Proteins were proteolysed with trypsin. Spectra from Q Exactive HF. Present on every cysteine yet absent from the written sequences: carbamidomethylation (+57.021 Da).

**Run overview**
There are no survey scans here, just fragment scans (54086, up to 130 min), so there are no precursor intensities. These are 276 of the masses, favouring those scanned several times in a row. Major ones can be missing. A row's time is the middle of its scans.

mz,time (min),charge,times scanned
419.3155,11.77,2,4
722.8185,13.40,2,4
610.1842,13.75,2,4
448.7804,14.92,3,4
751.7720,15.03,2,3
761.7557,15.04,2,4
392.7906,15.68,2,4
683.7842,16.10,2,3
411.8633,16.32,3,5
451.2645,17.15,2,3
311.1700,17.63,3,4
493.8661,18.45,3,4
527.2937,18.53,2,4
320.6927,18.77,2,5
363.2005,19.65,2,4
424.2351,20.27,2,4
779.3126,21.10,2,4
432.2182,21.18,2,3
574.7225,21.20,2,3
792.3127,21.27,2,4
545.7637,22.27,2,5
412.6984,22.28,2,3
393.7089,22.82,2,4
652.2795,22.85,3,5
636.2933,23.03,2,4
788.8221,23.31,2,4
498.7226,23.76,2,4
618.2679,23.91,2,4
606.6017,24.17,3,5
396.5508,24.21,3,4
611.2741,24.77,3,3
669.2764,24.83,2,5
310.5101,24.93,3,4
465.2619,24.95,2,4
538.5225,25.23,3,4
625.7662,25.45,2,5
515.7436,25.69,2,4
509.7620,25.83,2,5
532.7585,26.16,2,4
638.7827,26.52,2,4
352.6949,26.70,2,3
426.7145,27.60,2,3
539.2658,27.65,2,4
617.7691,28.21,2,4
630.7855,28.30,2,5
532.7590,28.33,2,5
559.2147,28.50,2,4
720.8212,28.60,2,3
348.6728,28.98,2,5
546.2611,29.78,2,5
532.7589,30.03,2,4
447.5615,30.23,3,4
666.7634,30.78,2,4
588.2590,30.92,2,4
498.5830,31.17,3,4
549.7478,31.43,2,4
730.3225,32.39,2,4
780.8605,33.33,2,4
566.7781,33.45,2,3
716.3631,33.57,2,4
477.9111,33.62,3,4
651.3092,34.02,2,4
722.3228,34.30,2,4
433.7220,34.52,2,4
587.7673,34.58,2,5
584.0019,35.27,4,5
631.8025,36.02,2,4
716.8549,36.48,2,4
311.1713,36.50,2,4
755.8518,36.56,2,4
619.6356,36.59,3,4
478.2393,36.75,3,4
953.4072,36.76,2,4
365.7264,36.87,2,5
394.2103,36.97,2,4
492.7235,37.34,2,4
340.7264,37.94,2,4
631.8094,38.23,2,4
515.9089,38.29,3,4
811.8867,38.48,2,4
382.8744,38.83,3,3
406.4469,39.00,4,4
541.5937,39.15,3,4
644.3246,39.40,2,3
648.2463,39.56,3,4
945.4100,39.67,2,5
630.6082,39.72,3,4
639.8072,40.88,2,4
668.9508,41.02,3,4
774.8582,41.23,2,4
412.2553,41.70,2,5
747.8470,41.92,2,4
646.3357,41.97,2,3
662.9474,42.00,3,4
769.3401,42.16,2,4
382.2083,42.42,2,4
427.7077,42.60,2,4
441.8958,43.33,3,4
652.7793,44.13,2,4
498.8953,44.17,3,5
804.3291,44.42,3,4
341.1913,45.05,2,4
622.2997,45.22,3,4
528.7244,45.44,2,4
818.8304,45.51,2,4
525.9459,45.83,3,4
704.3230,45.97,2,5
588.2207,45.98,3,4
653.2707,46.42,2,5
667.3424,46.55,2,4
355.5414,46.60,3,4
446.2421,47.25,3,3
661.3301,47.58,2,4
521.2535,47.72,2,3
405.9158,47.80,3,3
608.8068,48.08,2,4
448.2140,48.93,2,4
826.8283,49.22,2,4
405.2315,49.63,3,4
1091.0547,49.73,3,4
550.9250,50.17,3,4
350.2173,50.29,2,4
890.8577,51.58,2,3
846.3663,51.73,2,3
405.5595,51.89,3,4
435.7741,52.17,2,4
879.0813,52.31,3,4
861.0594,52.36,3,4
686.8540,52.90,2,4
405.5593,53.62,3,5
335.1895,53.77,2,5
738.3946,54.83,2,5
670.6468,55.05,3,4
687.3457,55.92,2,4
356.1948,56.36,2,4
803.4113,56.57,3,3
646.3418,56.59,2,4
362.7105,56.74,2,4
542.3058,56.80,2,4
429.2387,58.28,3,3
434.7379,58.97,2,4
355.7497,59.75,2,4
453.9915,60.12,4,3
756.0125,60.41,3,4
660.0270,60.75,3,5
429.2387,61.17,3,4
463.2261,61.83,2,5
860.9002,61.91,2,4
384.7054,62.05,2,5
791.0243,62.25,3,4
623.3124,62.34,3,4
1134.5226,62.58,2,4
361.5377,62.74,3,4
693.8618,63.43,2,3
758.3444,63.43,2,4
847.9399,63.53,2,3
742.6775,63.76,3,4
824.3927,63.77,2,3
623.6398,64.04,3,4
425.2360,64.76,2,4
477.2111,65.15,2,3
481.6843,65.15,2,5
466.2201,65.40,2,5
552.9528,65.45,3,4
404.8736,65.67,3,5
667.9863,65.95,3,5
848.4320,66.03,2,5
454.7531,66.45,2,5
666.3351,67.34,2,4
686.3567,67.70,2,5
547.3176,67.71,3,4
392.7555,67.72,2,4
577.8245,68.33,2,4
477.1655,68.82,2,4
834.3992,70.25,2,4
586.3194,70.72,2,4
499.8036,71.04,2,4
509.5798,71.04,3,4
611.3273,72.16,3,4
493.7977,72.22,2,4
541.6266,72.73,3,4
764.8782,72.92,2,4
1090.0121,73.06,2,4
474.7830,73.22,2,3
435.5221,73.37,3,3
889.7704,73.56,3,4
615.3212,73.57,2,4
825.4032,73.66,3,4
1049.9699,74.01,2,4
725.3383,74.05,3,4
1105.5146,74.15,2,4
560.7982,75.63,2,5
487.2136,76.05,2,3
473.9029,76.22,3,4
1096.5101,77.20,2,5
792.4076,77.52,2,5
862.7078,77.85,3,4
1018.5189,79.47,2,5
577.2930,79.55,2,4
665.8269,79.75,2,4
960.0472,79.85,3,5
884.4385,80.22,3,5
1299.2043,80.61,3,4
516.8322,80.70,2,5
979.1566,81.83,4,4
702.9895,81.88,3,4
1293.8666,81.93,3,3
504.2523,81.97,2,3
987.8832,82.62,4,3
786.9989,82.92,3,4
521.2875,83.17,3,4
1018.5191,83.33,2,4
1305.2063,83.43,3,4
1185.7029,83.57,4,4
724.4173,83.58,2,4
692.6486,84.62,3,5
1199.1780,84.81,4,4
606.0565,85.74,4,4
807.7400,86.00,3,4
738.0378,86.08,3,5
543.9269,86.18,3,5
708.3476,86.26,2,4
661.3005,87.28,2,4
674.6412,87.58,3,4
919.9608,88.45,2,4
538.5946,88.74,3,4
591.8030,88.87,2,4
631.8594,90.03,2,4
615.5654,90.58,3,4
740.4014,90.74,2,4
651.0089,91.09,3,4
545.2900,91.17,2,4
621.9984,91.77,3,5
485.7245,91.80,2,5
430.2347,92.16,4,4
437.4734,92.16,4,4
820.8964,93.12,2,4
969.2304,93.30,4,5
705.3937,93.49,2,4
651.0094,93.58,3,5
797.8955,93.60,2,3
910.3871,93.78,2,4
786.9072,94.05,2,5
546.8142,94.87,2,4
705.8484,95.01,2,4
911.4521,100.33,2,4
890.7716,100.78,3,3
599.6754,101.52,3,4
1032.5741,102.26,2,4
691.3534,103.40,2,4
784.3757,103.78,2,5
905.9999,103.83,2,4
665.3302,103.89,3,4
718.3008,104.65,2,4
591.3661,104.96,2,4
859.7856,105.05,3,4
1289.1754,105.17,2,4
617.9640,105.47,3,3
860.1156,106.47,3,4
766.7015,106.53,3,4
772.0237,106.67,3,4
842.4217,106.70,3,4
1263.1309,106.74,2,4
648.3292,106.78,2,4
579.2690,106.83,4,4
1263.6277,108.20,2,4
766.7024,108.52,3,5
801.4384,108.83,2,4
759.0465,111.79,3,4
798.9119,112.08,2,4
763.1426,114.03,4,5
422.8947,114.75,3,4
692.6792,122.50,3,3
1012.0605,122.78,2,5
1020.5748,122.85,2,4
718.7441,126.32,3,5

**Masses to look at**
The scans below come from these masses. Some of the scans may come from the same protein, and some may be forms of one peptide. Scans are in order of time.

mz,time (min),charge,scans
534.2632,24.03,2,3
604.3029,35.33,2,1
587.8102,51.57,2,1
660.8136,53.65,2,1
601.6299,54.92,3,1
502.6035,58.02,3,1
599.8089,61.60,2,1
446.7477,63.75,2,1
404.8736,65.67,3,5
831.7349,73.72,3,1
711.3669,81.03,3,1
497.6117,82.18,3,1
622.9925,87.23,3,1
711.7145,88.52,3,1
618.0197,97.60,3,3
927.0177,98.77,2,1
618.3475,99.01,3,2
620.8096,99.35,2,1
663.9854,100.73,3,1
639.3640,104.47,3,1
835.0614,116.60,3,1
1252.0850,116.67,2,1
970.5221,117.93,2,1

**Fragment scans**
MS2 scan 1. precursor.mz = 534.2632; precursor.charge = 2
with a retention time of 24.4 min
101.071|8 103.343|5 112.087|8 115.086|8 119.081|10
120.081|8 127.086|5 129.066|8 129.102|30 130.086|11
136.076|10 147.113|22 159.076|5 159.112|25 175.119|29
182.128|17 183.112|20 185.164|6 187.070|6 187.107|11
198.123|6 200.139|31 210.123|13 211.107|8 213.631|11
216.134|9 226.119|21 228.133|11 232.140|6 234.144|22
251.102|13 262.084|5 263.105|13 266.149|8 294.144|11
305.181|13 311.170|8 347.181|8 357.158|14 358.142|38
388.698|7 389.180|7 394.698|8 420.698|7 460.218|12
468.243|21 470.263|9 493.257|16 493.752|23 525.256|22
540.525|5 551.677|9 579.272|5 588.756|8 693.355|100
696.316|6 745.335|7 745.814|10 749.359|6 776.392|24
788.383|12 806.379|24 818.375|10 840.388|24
What each peak is: {"y1": 147.113, "y2": 234.144, "y3": 305.181, "y4": 468.243, "y6": 693.355, "y6^2+": 347.181, "y7": 840.388, "y7^2+": 420.698, "b2": 228.133, "y1-18": 129.102, "y1-17": 130.086, "y2-18": 216.134, "y5-17": 579.272, "y7-64": 776.392, "y7-64^2+": 388.698, "b2-18": 210.123, "b2-17": 211.107, "b3-64": 311.170, "b3-18": 357.158, "b3-17": 358.142, "b6-18": 745.335, "a1": 101.071, "a2": 200.139, "p-18^2+": 525.256, "int(AS)": 159.076, "int(PQ-28)": 198.123, "int(PQ)": 226.119, "int(PQY)": 389.180, "int(PQYA)": 460.218, "Imm-Y": 136.076}
Call: QVM[+15.9949]PQYASK
Match confidence: 99%

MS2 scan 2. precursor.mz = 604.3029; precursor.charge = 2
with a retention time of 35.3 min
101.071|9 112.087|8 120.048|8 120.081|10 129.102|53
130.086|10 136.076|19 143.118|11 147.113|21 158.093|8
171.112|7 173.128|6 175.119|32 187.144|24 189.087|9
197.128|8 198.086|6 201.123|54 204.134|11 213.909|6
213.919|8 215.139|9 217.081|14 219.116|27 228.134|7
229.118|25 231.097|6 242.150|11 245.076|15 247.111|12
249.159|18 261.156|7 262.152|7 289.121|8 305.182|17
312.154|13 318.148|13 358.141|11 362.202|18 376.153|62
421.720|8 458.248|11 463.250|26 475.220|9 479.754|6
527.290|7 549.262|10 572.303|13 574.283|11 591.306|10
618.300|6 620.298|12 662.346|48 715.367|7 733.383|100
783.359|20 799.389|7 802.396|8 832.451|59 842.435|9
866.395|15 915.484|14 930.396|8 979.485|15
What each peak is: {"y1": 147.113, "y2": 204.134, "y3": 305.182, "y4": 362.202, "y5": 463.250, "y6": 591.306, "y7": 662.346, "y8": 733.383, "y9": 832.451, "y10": 979.485, "b2": 229.118, "b3": 376.153, "b4": 475.220, "y1-18": 129.102, "y1-17": 130.086, "y6-17": 574.283, "y8-18": 715.367, "y10-64": 915.484, "b3-64": 312.154, "b3-18": 358.141, "a2": 201.123, "p-64^2+": 572.303, "int(VA-28)": 143.118, "int(VA)": 171.112, "int(M[+15.9949]V-28)": 219.116, "int(VAA)": 242.150, "int(M[+15.9949]V)": 247.111, "int(M[+15.9949]VA)": 318.148, "Imm-Q": 101.071}
Call: DLM[+15.9949]VAAQTGTGK
Match confidence: 99%

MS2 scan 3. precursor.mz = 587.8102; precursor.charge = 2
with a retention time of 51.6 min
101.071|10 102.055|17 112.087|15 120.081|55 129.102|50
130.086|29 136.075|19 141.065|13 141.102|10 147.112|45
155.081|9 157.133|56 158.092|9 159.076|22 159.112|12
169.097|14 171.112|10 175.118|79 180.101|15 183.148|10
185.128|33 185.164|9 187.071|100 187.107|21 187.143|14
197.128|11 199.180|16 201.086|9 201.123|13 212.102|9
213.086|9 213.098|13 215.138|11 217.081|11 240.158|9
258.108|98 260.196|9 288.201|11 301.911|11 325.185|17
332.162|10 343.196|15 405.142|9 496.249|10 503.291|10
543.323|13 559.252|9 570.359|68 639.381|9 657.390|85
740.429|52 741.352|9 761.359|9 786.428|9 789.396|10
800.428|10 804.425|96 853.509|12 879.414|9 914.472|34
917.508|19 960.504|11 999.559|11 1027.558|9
What each peak is: {"y1": 147.112, "y6": 570.359, "y7": 657.390, "y8": 804.425, "y9": 917.508, "b2": 187.071, "b3": 258.108, "y1-18": 129.102, "y1-17": 130.086, "y7-18": 639.381, "y8-64": 740.429, "y9-64": 853.509, "a2": 159.076, "int(PGG)": 212.102, "int(PGGL)": 325.185, "int(AIM[+15.9949])": 332.162, "Imm-E": 102.055}
Call: GEAIM[+15.9949]SPGGLVK
Match confidence: 99%

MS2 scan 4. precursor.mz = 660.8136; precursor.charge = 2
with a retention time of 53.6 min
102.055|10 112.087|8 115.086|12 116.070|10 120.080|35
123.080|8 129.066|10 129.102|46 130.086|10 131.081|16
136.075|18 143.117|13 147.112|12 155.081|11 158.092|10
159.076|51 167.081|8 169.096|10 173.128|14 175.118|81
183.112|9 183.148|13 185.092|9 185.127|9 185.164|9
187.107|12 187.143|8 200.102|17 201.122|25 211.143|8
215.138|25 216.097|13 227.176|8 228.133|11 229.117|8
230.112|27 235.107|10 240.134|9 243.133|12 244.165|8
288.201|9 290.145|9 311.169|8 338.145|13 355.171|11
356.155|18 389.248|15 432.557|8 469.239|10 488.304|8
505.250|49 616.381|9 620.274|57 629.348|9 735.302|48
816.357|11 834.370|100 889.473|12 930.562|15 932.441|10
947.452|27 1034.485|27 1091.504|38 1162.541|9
What each peak is: {"y1": 175.118, "y4": 505.250, "y5": 620.274, "y6": 735.302, "y7": 834.370, "y8": 947.452, "y9": 1034.485, "y10": 1091.504, "y11": 1162.541, "b2": 159.076, "b3": 230.112, "y1-17": 158.092, "b5-18": 356.155, "b6-18": 469.239, "a2": 131.081, "int(AG)": 129.066, "int(SI-28)": 173.128, "int(SI-18)": 183.112, "int(AAG)": 200.102, "int(SI)": 201.122, "int(AGS)": 216.097, "Imm-R-17": 112.087}
Call: SAAGSIVDN[+0.9840]GSWR
Match confidence: 99%

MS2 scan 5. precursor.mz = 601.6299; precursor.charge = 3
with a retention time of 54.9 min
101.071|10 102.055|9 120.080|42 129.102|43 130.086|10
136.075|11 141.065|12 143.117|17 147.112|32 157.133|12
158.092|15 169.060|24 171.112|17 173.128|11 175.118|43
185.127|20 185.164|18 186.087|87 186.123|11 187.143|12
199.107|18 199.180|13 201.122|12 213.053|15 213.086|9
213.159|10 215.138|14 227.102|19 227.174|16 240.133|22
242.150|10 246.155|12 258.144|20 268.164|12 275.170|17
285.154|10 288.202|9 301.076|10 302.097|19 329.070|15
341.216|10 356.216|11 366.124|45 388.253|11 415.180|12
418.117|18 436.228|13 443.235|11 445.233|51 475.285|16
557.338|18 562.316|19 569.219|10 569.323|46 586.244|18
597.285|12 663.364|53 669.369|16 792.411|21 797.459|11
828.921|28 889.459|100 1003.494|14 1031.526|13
What each peak is: {"y1": 147.112, "y2": 275.170, "y3": 388.253, "y4": 475.285, "y5": 562.316, "y6": 663.364, "y7": 792.411, "y8": 889.459, "y8^2+": 445.233, "y9": 1003.494, "b2": 186.087, "b3": 285.154, "b6": 586.244, "y1-18": 129.102, "y1-17": 130.086, "y2-17": 258.144, "y8-18^2+": 436.228, "b2-17": 169.060, "b6-17": 569.219, "a2": 158.092, "int(AL-28)": 157.133, "int(SI-28)": 173.128, "int(AL)": 185.127, "int(LT-28)": 187.143, "int(PE-28)": 199.107, "int(SI)": 201.122, "int(LT)": 215.138, "int(PE)": 227.102, "int(IQ)": 242.150, "int(DDA)": 302.097, "int(DDAL)": 415.180, "Imm-Q": 101.071, "Imm-E": 102.055}
Call: ANVDDALTNPETSSIQK
Match confidence: 99%

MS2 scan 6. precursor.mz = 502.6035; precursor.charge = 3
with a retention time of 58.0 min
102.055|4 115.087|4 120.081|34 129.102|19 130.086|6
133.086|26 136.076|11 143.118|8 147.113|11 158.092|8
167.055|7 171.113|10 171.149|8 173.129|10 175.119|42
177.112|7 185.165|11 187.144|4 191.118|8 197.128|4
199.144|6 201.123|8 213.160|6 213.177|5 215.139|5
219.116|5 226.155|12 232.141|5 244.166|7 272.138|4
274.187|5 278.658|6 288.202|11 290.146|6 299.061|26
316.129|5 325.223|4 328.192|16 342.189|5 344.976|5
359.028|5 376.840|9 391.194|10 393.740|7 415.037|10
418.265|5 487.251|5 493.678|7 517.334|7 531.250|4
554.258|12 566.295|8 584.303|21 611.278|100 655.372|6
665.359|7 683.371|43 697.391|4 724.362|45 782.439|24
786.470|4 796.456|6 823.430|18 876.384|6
What each peak is: {"y1": 175.119, "y2": 290.146, "y3": 391.194, "y4": 554.258, "y5": 611.278, "y6": 724.362, "y7": 823.430, "b2": 226.155, "b6": 584.303, "b7": 683.371, "b7^2+": 342.189, "b8": 782.439, "y1-17": 158.092, "y2-18": 272.138, "b6-18": 566.295, "b7-18": 665.359, "a7": 655.372, "int(LG-28)": 143.118, "int(LG)": 171.113, "int(VV-28)": 171.149, "int(VL-28)": 185.165, "int(VV)": 199.144, "int(VL)": 213.160, "Imm-Y": 136.076}
Call: PKDGSVVVLGYTDR
Match confidence: 99%

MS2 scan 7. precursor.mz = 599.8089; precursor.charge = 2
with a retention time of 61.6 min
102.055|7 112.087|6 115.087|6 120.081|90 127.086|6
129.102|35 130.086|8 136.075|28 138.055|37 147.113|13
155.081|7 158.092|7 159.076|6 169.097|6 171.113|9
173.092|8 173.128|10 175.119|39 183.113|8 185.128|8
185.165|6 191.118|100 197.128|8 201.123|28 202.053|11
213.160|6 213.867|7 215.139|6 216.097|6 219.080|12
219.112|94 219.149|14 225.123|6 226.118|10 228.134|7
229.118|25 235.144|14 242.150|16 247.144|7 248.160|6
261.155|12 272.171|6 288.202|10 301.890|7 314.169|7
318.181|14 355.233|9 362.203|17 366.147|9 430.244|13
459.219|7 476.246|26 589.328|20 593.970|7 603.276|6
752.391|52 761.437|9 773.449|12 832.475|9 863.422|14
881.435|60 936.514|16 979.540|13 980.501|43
What each peak is: {"y1": 147.113, "y2": 261.155, "y3": 362.203, "y4": 476.246, "y5": 589.328, "y6": 752.391, "y7": 881.435, "y8": 980.501, "b2": 219.112, "b3": 318.181, "y1-18": 129.102, "y1-17": 130.086, "y4-17": 459.219, "y7-18": 863.422, "a2": 191.118, "int(VE-28)": 201.123, "int(NT)": 216.097, "int(FV-28)": 219.149, "int(LN)": 228.134, "int(VE)": 229.118, "int(FV)": 247.144, "Imm-E": 102.055, "Imm-F": 120.081, "Imm-Y": 136.075}
Call: AFVEYLNTNK
Match confidence: 99%

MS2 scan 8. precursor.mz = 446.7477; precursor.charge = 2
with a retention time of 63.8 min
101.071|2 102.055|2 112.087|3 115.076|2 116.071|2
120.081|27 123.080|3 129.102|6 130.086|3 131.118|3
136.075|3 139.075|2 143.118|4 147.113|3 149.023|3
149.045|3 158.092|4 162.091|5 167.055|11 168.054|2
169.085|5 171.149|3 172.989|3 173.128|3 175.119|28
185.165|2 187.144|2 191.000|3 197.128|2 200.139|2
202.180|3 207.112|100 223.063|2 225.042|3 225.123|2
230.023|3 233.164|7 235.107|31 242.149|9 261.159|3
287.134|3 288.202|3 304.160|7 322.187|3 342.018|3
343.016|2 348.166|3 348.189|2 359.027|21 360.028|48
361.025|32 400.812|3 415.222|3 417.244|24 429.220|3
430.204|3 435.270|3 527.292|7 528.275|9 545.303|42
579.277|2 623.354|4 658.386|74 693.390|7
What each peak is: {"y1": 175.119, "y2": 288.202, "y3": 417.244, "y4": 545.303, "y5": 658.386, "b2": 235.107, "b3": 348.189, "y1-17": 158.092, "y4-18": 527.292, "y4-17": 528.275, "a2": 207.112, "int(FL-28)": 233.164, "int(LQ)": 242.149, "int(FL)": 261.159, "Imm-Q": 101.071, "Imm-E": 102.055, "Imm-R-17": 112.087, "Imm-F": 120.081}
Call: SFLQEIR
Match confidence: 95%

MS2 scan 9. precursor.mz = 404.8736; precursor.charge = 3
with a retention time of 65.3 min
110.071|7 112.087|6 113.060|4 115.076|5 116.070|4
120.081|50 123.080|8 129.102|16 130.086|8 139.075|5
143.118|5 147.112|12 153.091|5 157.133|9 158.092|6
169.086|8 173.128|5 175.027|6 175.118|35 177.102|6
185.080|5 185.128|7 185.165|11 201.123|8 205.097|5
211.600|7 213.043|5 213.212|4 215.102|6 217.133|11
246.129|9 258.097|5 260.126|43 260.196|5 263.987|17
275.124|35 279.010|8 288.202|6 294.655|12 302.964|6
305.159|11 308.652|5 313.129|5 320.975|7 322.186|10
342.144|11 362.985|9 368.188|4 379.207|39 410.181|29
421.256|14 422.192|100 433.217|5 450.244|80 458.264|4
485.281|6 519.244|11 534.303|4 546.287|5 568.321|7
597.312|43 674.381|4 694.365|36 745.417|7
What each peak is: {"y1": 175.118, "y2": 322.186, "y3": 379.207, "y4": 450.244, "y5": 597.312, "y6": 694.365, "b2": 275.124, "b3": 422.192, "b3^2+": 211.600, "b4": 519.244, "b4^2+": 260.126, "b5^2+": 308.652, "y1-17": 158.092, "y2-17": 305.159, "y4-17": 433.217, "int(GF-28)": 177.102, "int(GF)": 205.097, "Imm-H": 110.071, "Imm-R-17": 112.087, "Imm-F": 120.081}
Call: HHFPPFAGFR
Match confidence: 99%

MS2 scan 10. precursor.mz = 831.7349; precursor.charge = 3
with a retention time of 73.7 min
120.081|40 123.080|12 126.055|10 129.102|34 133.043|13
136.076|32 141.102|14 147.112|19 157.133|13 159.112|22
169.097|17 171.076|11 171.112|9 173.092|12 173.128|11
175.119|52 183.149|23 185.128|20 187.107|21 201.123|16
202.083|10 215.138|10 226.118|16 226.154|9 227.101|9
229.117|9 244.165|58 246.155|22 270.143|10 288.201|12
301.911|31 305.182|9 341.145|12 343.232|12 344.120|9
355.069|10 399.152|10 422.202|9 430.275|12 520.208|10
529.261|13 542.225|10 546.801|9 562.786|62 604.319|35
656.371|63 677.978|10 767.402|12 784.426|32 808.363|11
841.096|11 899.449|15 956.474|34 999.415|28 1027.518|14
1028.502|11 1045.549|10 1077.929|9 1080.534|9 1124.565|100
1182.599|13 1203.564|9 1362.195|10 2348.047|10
What each peak is: {"y1": 175.119, "y2": 246.155, "y4": 430.275, "y6": 656.371, "y7": 784.426, "y8": 899.449, "y9": 956.474, "y10": 1027.518, "y11": 1124.565, "y11^2+": 562.786, "y7-17": 767.402, "b2-18": 171.076, "int(PA-28)": 141.102, "int(AI-28)": 157.133, "int(PA)": 169.097, "int(AI)": 185.128, "int(SN)": 202.083, "int(QP)": 226.118, "int(PE)": 227.101, "int(TPA)": 270.143, "int(DQP)": 341.145, "Imm-F": 120.081, "Imm-Y": 136.076}
Call: STGM[+15.9949]FILHSNYTPAGDQPEAIAR at M+1
Match confidence: 85%

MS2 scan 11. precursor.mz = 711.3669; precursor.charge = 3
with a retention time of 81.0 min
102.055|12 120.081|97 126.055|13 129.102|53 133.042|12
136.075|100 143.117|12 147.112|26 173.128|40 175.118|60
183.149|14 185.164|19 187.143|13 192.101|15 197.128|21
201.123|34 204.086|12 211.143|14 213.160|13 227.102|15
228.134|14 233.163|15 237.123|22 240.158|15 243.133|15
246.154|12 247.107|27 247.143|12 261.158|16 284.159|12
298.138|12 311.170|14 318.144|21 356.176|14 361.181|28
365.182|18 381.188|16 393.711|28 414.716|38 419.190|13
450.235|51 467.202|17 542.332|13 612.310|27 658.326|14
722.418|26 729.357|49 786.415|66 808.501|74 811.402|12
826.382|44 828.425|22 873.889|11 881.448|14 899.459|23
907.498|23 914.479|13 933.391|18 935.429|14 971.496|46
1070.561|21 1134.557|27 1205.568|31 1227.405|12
What each peak is: {"y1": 147.112, "y5": 542.332, "y7": 786.415, "y7^2+": 393.711, "y9": 914.479, "y10": 971.496, "y11": 1134.557, "b7": 729.357, "b8": 828.425, "b9": 899.459, "y1-18": 129.102, "y7-64": 722.418, "y10-64": 907.498, "y11-64": 1070.561, "b8-17": 811.402, "b9-18": 881.448, "Imm-Y": 136.075}
Call: QM[+15.9949]PGVTVVAVYGGAPM[+15.9949]GPQLK
Match confidence: 90%

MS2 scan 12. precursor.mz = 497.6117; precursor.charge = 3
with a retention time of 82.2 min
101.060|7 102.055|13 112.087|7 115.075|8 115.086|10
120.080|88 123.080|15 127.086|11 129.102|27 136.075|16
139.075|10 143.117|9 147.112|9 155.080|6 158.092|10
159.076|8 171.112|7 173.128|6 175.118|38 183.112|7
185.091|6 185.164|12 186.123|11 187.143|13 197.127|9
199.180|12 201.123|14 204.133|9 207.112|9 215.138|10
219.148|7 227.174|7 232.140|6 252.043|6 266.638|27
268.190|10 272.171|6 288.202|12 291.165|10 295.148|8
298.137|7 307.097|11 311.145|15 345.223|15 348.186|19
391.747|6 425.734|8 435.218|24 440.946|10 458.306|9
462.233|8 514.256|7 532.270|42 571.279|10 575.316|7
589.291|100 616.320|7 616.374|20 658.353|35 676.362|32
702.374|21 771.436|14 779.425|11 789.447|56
What each peak is: {"y1": 147.112, "y2": 204.133, "y3": 291.165, "y4": 348.186, "y5": 435.218, "y6": 532.270, "y6^2+": 266.638, "y7": 589.291, "y7^2+": 295.148, "y8": 702.374, "b2": 186.123, "b4": 462.233, "b5": 575.316, "b6": 676.362, "b7": 789.447, "y1-18": 129.102, "y6-18": 514.256, "y7-18": 571.279, "b3-17": 298.137, "b6-18": 658.353, "b7-18": 771.436, "int(GP-28)": 127.086, "int(LG-28)": 143.117, "int(GP)": 155.080, "int(LG)": 171.112, "int(PS)": 185.091, "int(LT-28)": 187.143, "int(LT-18)": 197.127, "int(LL-28)": 199.180, "int(LT)": 215.138, "int(LL)": 227.174, "Imm-E": 102.055, "Imm-F": 120.080}
Call: KGEFLTLLGPSGSGK
Match confidence: 99%

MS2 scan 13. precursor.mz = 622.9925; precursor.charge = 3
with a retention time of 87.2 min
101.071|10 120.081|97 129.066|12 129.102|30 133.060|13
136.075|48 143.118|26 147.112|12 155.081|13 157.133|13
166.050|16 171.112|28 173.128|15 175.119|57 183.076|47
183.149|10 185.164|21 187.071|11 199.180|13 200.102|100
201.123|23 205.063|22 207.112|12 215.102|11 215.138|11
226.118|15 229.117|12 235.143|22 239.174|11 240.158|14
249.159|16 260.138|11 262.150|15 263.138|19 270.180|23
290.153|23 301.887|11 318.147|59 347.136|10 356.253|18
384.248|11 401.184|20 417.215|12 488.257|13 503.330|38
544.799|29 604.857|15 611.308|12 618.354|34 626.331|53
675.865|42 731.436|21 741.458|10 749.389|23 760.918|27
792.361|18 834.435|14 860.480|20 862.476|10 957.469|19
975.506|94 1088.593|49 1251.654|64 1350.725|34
What each peak is: {"y1": 175.119, "y2": 262.150, "y4": 503.330, "y5": 618.354, "y6": 731.436, "y7": 860.480, "y8": 975.506, "y8^2+": 488.257, "y9": 1088.593, "y9^2+": 544.799, "y10": 1251.654, "y10^2+": 626.331, "y11": 1350.725, "y11^2+": 675.865, "y13^2+": 760.918, "y14^2+": 834.435, "b2": 200.102, "b3": 347.136, "b2-17": 183.076, "int(GI-28)": 143.118, "int(GI)": 171.112, "int(IS-28)": 173.128, "int(IS)": 201.123, "int(M[+15.9949]G)": 205.063, "int(ID)": 229.117, "int(VY-28)": 235.143, "int(VY)": 263.138, "int(GIV)": 270.180, "int(M[+15.9949]GI)": 318.147, "int(M[+15.9949]GIV)": 417.215, "Imm-Q": 101.071, "Imm-Y": 136.075}
Call: AQM[+15.9949]GIVYIDEIDKISR
Match confidence: 99%

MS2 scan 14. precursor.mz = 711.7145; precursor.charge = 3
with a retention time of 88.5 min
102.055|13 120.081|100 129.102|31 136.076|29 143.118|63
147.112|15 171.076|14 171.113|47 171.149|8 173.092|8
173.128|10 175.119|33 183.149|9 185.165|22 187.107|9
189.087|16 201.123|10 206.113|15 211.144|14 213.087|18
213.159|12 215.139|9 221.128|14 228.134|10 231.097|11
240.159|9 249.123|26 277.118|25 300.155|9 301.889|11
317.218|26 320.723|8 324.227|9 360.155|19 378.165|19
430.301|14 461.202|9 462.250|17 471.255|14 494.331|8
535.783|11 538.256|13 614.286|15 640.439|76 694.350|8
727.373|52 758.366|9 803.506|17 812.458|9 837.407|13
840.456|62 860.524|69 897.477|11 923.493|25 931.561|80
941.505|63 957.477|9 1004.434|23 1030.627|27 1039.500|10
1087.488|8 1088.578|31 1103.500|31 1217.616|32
What each peak is: {"y1": 147.112, "y3": 317.218, "y4": 430.301, "y6": 640.439, "y6^2+": 320.723, "y7": 803.506, "y8": 860.524, "y9": 931.561, "y10": 1030.627, "b2": 171.113, "b3": 300.155, "b9": 1004.434, "b10": 1103.500, "y1-18": 129.102, "b10-64": 1039.500, "a2": 143.118, "int(VAG)": 228.134, "int(PLI)": 324.227, "int(PLIGL)": 494.331, "Imm-E": 102.055, "Imm-Y": 136.076}
Call: GIEEQM[+15.9949]KN[+0.9840]GVVAGYPLIGLK
Match confidence: 90%

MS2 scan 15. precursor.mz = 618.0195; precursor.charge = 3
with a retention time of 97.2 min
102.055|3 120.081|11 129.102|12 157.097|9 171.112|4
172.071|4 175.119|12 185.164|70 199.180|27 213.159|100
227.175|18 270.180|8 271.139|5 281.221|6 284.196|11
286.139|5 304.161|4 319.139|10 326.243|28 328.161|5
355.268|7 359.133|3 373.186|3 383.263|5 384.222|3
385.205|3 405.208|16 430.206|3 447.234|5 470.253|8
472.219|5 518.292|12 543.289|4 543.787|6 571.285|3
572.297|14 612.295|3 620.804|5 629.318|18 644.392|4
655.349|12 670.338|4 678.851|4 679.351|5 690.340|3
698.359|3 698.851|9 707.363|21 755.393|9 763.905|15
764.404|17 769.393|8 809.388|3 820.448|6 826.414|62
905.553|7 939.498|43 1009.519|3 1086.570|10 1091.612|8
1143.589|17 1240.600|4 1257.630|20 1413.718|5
What each peak is: {"y1": 175.119, "y2": 304.161, "y3": 405.208, "y4": 518.292, "y5": 655.349, "y6": 769.393, "y7": 826.414, "y8": 939.498, "y8^2+": 470.253, "y9": 1086.570, "y9^2+": 543.787, "y10": 1143.589, "y10^2+": 572.297, "y11": 1257.630, "y11^2+": 629.318, "y12^2+": 678.851, "y13": 1413.718, "y13^2+": 707.363, "y14^2+": 763.905, "y15^2+": 820.448, "b2": 213.159, "b3": 326.243, "y7-17": 809.388, "y11-17": 1240.600, "y11-17^2+": 620.804, "y12-17^2+": 670.338, "y13-18^2+": 698.359, "y13-17^2+": 698.851, "y14-17^2+": 755.393, "a2": 185.164, "int(GV-28)": 129.102, "int(GV)": 157.097, "int(LG)": 171.112, "int(NG)": 172.071, "int(LI-28)": 199.180, "int(LI)": 227.175, "int(LGV)": 270.180, "int(GVN)": 271.139, "int(ILG)": 284.196, "int(NGF)": 319.139, "int(GVNG)": 328.161, "int(ILGV)": 383.263, "int(LGVN)": 384.222, "Imm-E": 102.055, "Imm-F": 120.081, "y12^2+ isotope": 679.351, "y14^2+ isotope": 764.404}
Call: VLILGVNGFIGNHLTER
Match confidence: 99%

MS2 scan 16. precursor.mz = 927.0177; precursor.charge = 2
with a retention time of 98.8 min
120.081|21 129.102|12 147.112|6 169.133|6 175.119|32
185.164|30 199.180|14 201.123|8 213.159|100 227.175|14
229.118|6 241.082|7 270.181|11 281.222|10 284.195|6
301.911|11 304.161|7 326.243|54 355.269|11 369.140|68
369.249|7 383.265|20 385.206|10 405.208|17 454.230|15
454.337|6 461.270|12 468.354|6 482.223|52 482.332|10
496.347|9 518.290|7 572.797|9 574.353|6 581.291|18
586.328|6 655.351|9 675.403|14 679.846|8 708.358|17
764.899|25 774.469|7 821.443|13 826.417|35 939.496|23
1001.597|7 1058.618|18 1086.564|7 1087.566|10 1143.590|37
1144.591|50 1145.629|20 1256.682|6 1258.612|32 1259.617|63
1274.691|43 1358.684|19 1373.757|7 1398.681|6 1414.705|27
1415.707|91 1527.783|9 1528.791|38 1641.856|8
Relative to scan 15, the neutral mass is about 0.98 Da heavier. The peaks in common include that scan's y2, y3, y4, y5, y7, y8, y9 and y10. Shifted by that mass: scan 15's y11 to 1258.612, y13 to 1414.705.
What each peak is: {"y1": 175.119, "y2": 304.161, "y3": 405.208, "y4": 518.290, "y5": 655.351, "y7": 826.417, "y8": 939.496, "y9": 1086.564, "y10": 1143.590, "y11": 1258.612, "y13": 1414.705, "y14": 1527.783, "b2": 213.159, "b3": 326.243, "b5": 496.347, "a2": 185.164, "a5": 468.354, "int(LGV)": 270.181, "int(ILG)": 284.195, "int(ILGV)": 383.265, "int(LGVN[+0.9840])": 385.206, "Imm-F": 120.081, "y10 isotope": 1144.591}
Call: VLILGVN[+0.9840]GFIGNHLTER
Match confidence: 99%

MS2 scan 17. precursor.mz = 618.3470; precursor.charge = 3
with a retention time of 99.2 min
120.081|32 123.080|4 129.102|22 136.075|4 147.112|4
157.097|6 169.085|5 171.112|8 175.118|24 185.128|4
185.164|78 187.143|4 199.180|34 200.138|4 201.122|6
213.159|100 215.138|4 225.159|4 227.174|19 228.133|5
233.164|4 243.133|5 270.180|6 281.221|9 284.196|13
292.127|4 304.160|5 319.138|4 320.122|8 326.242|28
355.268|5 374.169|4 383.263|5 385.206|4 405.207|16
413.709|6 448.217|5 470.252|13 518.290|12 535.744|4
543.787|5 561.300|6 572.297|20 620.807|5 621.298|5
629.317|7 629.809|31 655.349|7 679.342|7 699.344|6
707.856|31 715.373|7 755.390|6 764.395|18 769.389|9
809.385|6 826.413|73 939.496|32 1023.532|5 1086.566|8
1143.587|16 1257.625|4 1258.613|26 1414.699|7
The same neutral mass as scan 16, in a different charge state and at about the same time. Shared peaks include scan 16's y4, y5, y7, y8, y9, y10, y11 and y13.
What each peak is: {"y1": 175.118, "y2": 304.160, "y3": 405.207, "y4": 518.290, "y5": 655.349, "y6": 769.389, "y7": 826.413, "y7^2+": 413.709, "y8": 939.496, "y8^2+": 470.252, "y9": 1086.566, "y9^2+": 543.787, "y10": 1143.587, "y10^2+": 572.297, "y11": 1258.613, "y11^2+": 629.809, "y12^2+": 679.342, "y13": 1414.699, "y13^2+": 707.856, "y14^2+": 764.395, "b2": 213.159, "b3": 326.242, "y7-17": 809.385, "y11-18^2+": 620.807, "y11-17^2+": 621.298, "y13-17^2+": 699.344, "y14-18^2+": 755.390, "a2": 185.164, "int(GV-28)": 129.102, "int(GV)": 157.097, "int(LG)": 171.112, "int(LT-28)": 187.143, "int(LI-28)": 199.180, "int(LT)": 215.138, "int(LI)": 227.174, "int(LGV)": 270.180, "int(ILG)": 284.196, "int(N[+0.9840]GF)": 320.122, "int(ILGV)": 383.263, "int(LGVN[+0.9840])": 385.206, "Imm-F": 120.081}
Call: VLILGVN[+0.9840]GFIGNHLTER
Match confidence: 99%

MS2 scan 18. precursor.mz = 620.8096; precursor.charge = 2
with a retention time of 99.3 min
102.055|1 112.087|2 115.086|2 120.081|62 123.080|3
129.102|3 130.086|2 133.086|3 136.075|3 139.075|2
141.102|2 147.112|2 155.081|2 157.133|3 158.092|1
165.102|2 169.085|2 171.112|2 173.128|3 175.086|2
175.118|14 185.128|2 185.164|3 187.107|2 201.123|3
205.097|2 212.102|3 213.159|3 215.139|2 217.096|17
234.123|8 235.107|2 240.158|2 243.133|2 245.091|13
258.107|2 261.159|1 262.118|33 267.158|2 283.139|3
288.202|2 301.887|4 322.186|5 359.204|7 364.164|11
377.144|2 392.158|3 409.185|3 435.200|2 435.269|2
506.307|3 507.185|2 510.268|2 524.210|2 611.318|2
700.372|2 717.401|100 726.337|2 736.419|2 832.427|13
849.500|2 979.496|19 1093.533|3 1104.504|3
What each peak is: {"y1": 175.118, "y2": 322.186, "y3": 435.269, "y4": 506.307, "y6": 717.401, "y6^2+": 359.204, "y7": 832.427, "y8": 979.496, "y9": 1093.533, "b2": 262.118, "b3": 409.185, "b4": 524.210, "y1-17": 158.092, "y6-17": 700.372, "b2-17": 245.091, "b3-17": 392.158, "b4-17": 507.185, "a2": 234.123, "int(AL-28)": 157.133, "int(AL)": 185.128, "int(PN)": 212.102, "int(LF)": 261.159, "int(PNA)": 283.139, "int(NFD)": 377.144, "Imm-R-17": 112.087, "Imm-F": 120.081}
Call: FNFDPNALFR
Match confidence: 99%

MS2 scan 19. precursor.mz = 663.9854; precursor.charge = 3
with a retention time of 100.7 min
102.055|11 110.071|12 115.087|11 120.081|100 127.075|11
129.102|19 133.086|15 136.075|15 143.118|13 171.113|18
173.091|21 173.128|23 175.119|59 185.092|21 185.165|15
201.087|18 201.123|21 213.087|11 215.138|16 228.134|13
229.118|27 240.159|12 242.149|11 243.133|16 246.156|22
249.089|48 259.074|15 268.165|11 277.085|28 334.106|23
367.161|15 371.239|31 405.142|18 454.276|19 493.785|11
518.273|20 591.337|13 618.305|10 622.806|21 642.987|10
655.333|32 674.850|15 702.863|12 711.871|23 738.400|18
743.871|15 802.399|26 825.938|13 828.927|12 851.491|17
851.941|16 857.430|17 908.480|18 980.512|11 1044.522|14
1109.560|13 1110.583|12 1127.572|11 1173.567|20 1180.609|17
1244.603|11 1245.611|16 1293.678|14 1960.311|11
What each peak is: {"y1": 175.119, "y3": 371.239, "y4": 518.273, "y5": 655.333, "y6": 802.399, "y8": 1044.522, "y9": 1173.567, "y10": 1244.603, "y10^2+": 622.806, "y12^2+": 743.871, "y14^2+": 828.927, "y15^2+": 857.430, "b2": 277.085, "b3": 334.106, "b4": 405.142, "y4-64": 454.276, "y5-64": 591.337, "y6-64": 738.400, "y7-64": 851.491, "y10-64": 1180.609, "y12-64^2+": 711.871, "b2-64": 213.087, "b2-18": 259.074, "a2": 249.089, "int(AV-28)": 143.118, "int(AV)": 171.113, "int(AE-28)": 173.091, "int(AE)": 201.087, "int(VE-28)": 201.123, "int(EL-28)": 215.138, "int(GAV)": 228.134, "int(VE)": 229.118, "int(EL)": 243.133, "Imm-E": 102.055, "Imm-H": 110.071, "Imm-F": 120.081, "y10 isotope": 1245.611}
Call: M[+15.9949]EGAVELAEEIFHM[+15.9949]PVR
Match confidence: 99%

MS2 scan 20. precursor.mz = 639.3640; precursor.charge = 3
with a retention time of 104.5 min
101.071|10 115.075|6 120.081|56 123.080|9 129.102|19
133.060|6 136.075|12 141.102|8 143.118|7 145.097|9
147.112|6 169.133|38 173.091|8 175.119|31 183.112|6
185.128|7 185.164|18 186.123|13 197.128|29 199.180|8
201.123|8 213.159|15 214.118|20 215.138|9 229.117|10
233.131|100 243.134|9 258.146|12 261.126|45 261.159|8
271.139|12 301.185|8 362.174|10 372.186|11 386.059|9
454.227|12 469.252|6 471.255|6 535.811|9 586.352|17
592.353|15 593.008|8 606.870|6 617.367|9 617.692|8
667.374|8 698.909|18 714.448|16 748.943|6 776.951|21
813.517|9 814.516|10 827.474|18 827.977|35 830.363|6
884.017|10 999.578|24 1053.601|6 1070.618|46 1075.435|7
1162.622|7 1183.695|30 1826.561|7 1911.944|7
What each peak is: {"y1": 147.112, "y3": 301.185, "y6": 586.352, "y7": 714.448, "y8": 813.517, "y10": 999.578, "y11": 1070.618, "y11^2+": 535.811, "y12": 1183.695, "y12^2+": 592.353, "y14^2+": 698.909, "y16^2+": 776.951, "y17^2+": 827.474, "y18^2+": 884.017, "b2": 261.126, "b3": 362.174, "y1-18": 129.102, "b2-64": 197.128, "b7-64": 667.374, "a2": 233.131, "int(AT-28)": 145.097, "int(AT)": 173.091, "int(LA)": 185.128, "int(VL-28)": 185.164, "int(VN-28)": 186.123, "int(VL)": 213.159, "int(VN)": 214.118, "int(LT)": 215.138, "int(GVN)": 271.139, "int(TGVN)": 372.186, "y8 isotope": 814.516, "y17^2+ isotope": 827.977}
Call: M[+15.9949]LTGVNVLADAVKATLGPK at M+2
Match confidence: 99%

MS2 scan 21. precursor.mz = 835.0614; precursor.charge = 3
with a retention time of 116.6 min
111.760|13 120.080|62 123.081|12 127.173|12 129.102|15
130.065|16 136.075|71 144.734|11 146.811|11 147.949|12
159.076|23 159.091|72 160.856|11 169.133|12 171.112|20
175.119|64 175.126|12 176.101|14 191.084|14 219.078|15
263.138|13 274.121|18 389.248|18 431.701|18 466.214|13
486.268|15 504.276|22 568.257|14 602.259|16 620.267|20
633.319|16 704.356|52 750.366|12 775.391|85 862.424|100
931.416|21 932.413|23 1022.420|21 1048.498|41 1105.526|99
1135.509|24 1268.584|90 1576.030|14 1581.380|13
What each peak is: {"y1": 175.119, "y3": 389.248, "y4": 504.276, "y5": 633.319, "y6": 704.356, "y7": 775.391, "y8": 862.424, "y9": 1048.498, "y10": 1105.526, "y11": 1268.584, "b2": 219.078, "b6": 620.267, "b9": 1022.420, "b10": 1135.509, "y4-18": 486.268, "b6-18": 602.259, "a2": 191.084, "int(AS)": 159.076, "int(VY)": 263.138, "int(CL)": 274.121, "Imm-Y": 136.075, "Imm-W": 159.091}
Call: M[+15.9949]ASNSLLECLVYGWSAAEDITR at M+1
Match confidence: 99%

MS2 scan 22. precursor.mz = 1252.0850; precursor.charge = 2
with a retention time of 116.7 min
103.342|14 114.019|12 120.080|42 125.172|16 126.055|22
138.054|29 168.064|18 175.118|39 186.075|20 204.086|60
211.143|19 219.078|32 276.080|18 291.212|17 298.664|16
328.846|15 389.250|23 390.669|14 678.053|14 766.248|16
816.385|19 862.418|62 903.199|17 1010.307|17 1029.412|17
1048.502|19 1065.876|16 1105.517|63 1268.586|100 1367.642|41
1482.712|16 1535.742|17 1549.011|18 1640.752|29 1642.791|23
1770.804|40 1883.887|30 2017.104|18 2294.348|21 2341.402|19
What each peak is: {"y1": 175.118, "y3": 389.250, "y8": 862.418, "y9": 1048.502, "y10": 1105.517, "y11": 1268.586, "y12": 1367.642, "b2": 219.078, "b14": 1640.752}
Call: M[+15.9949]ASNSLLECLVYGWSAAEDITR at M+1
Match confidence: 85%

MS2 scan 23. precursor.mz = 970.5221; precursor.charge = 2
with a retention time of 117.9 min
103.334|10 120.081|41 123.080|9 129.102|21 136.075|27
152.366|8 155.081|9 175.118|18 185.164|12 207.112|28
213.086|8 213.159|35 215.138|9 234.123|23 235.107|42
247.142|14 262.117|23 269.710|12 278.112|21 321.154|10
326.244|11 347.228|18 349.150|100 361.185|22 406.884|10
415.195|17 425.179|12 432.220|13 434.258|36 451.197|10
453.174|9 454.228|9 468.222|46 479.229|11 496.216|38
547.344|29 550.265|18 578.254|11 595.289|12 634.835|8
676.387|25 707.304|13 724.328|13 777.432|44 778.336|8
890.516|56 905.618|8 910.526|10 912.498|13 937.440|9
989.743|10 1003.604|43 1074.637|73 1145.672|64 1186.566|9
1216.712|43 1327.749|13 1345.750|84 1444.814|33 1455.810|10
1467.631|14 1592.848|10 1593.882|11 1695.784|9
What each peak is: -
Call: none found

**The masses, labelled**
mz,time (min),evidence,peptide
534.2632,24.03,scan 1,QVM[+15.9949]PQYASK
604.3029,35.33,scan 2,DLM[+15.9949]VAAQTGTGK
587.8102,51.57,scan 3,GEAIM[+15.9949]SPGGLVK
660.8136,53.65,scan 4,SAAGSIVDN[+0.9840]GSWR
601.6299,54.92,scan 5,ANVDDALTNPETSSIQK
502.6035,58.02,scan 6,PKDGSVVVLGYTDR
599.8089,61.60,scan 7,AFVEYLNTNK
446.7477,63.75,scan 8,SFLQEIR
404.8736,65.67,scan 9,HHFPPFAGFR
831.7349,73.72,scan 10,STGM[+15.9949]FILHSNYTPAGDQPEAIAR at M+1
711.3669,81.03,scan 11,QM[+15.9949]PGVTVVAVYGGAPM[+15.9949]GPQLK
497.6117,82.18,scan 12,KGEFLTLLGPSGSGK
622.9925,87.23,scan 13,AQM[+15.9949]GIVYIDEIDKISR
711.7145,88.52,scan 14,GIEEQM[+15.9949]KN[+0.9840]GVVAGYPLIGLK
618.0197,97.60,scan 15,VLILGVNGFIGNHLTER
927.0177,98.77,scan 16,VLILGVN[+0.9840]GFIGNHLTER
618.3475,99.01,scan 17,VLILGVN[+0.9840]GFIGNHLTER
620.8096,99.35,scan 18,FNFDPNALFR
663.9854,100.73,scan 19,M[+15.9949]EGAVELAEEIFHM[+15.9949]PVR
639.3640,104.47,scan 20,M[+15.9949]LTGVNVLADAVKATLGPK at M+2
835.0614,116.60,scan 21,M[+15.9949]ASNSLLECLVYGWSAAEDITR at M+1
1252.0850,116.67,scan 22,M[+15.9949]ASNSLLECLVYGWSAAEDITR at M+1
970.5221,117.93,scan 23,unassigned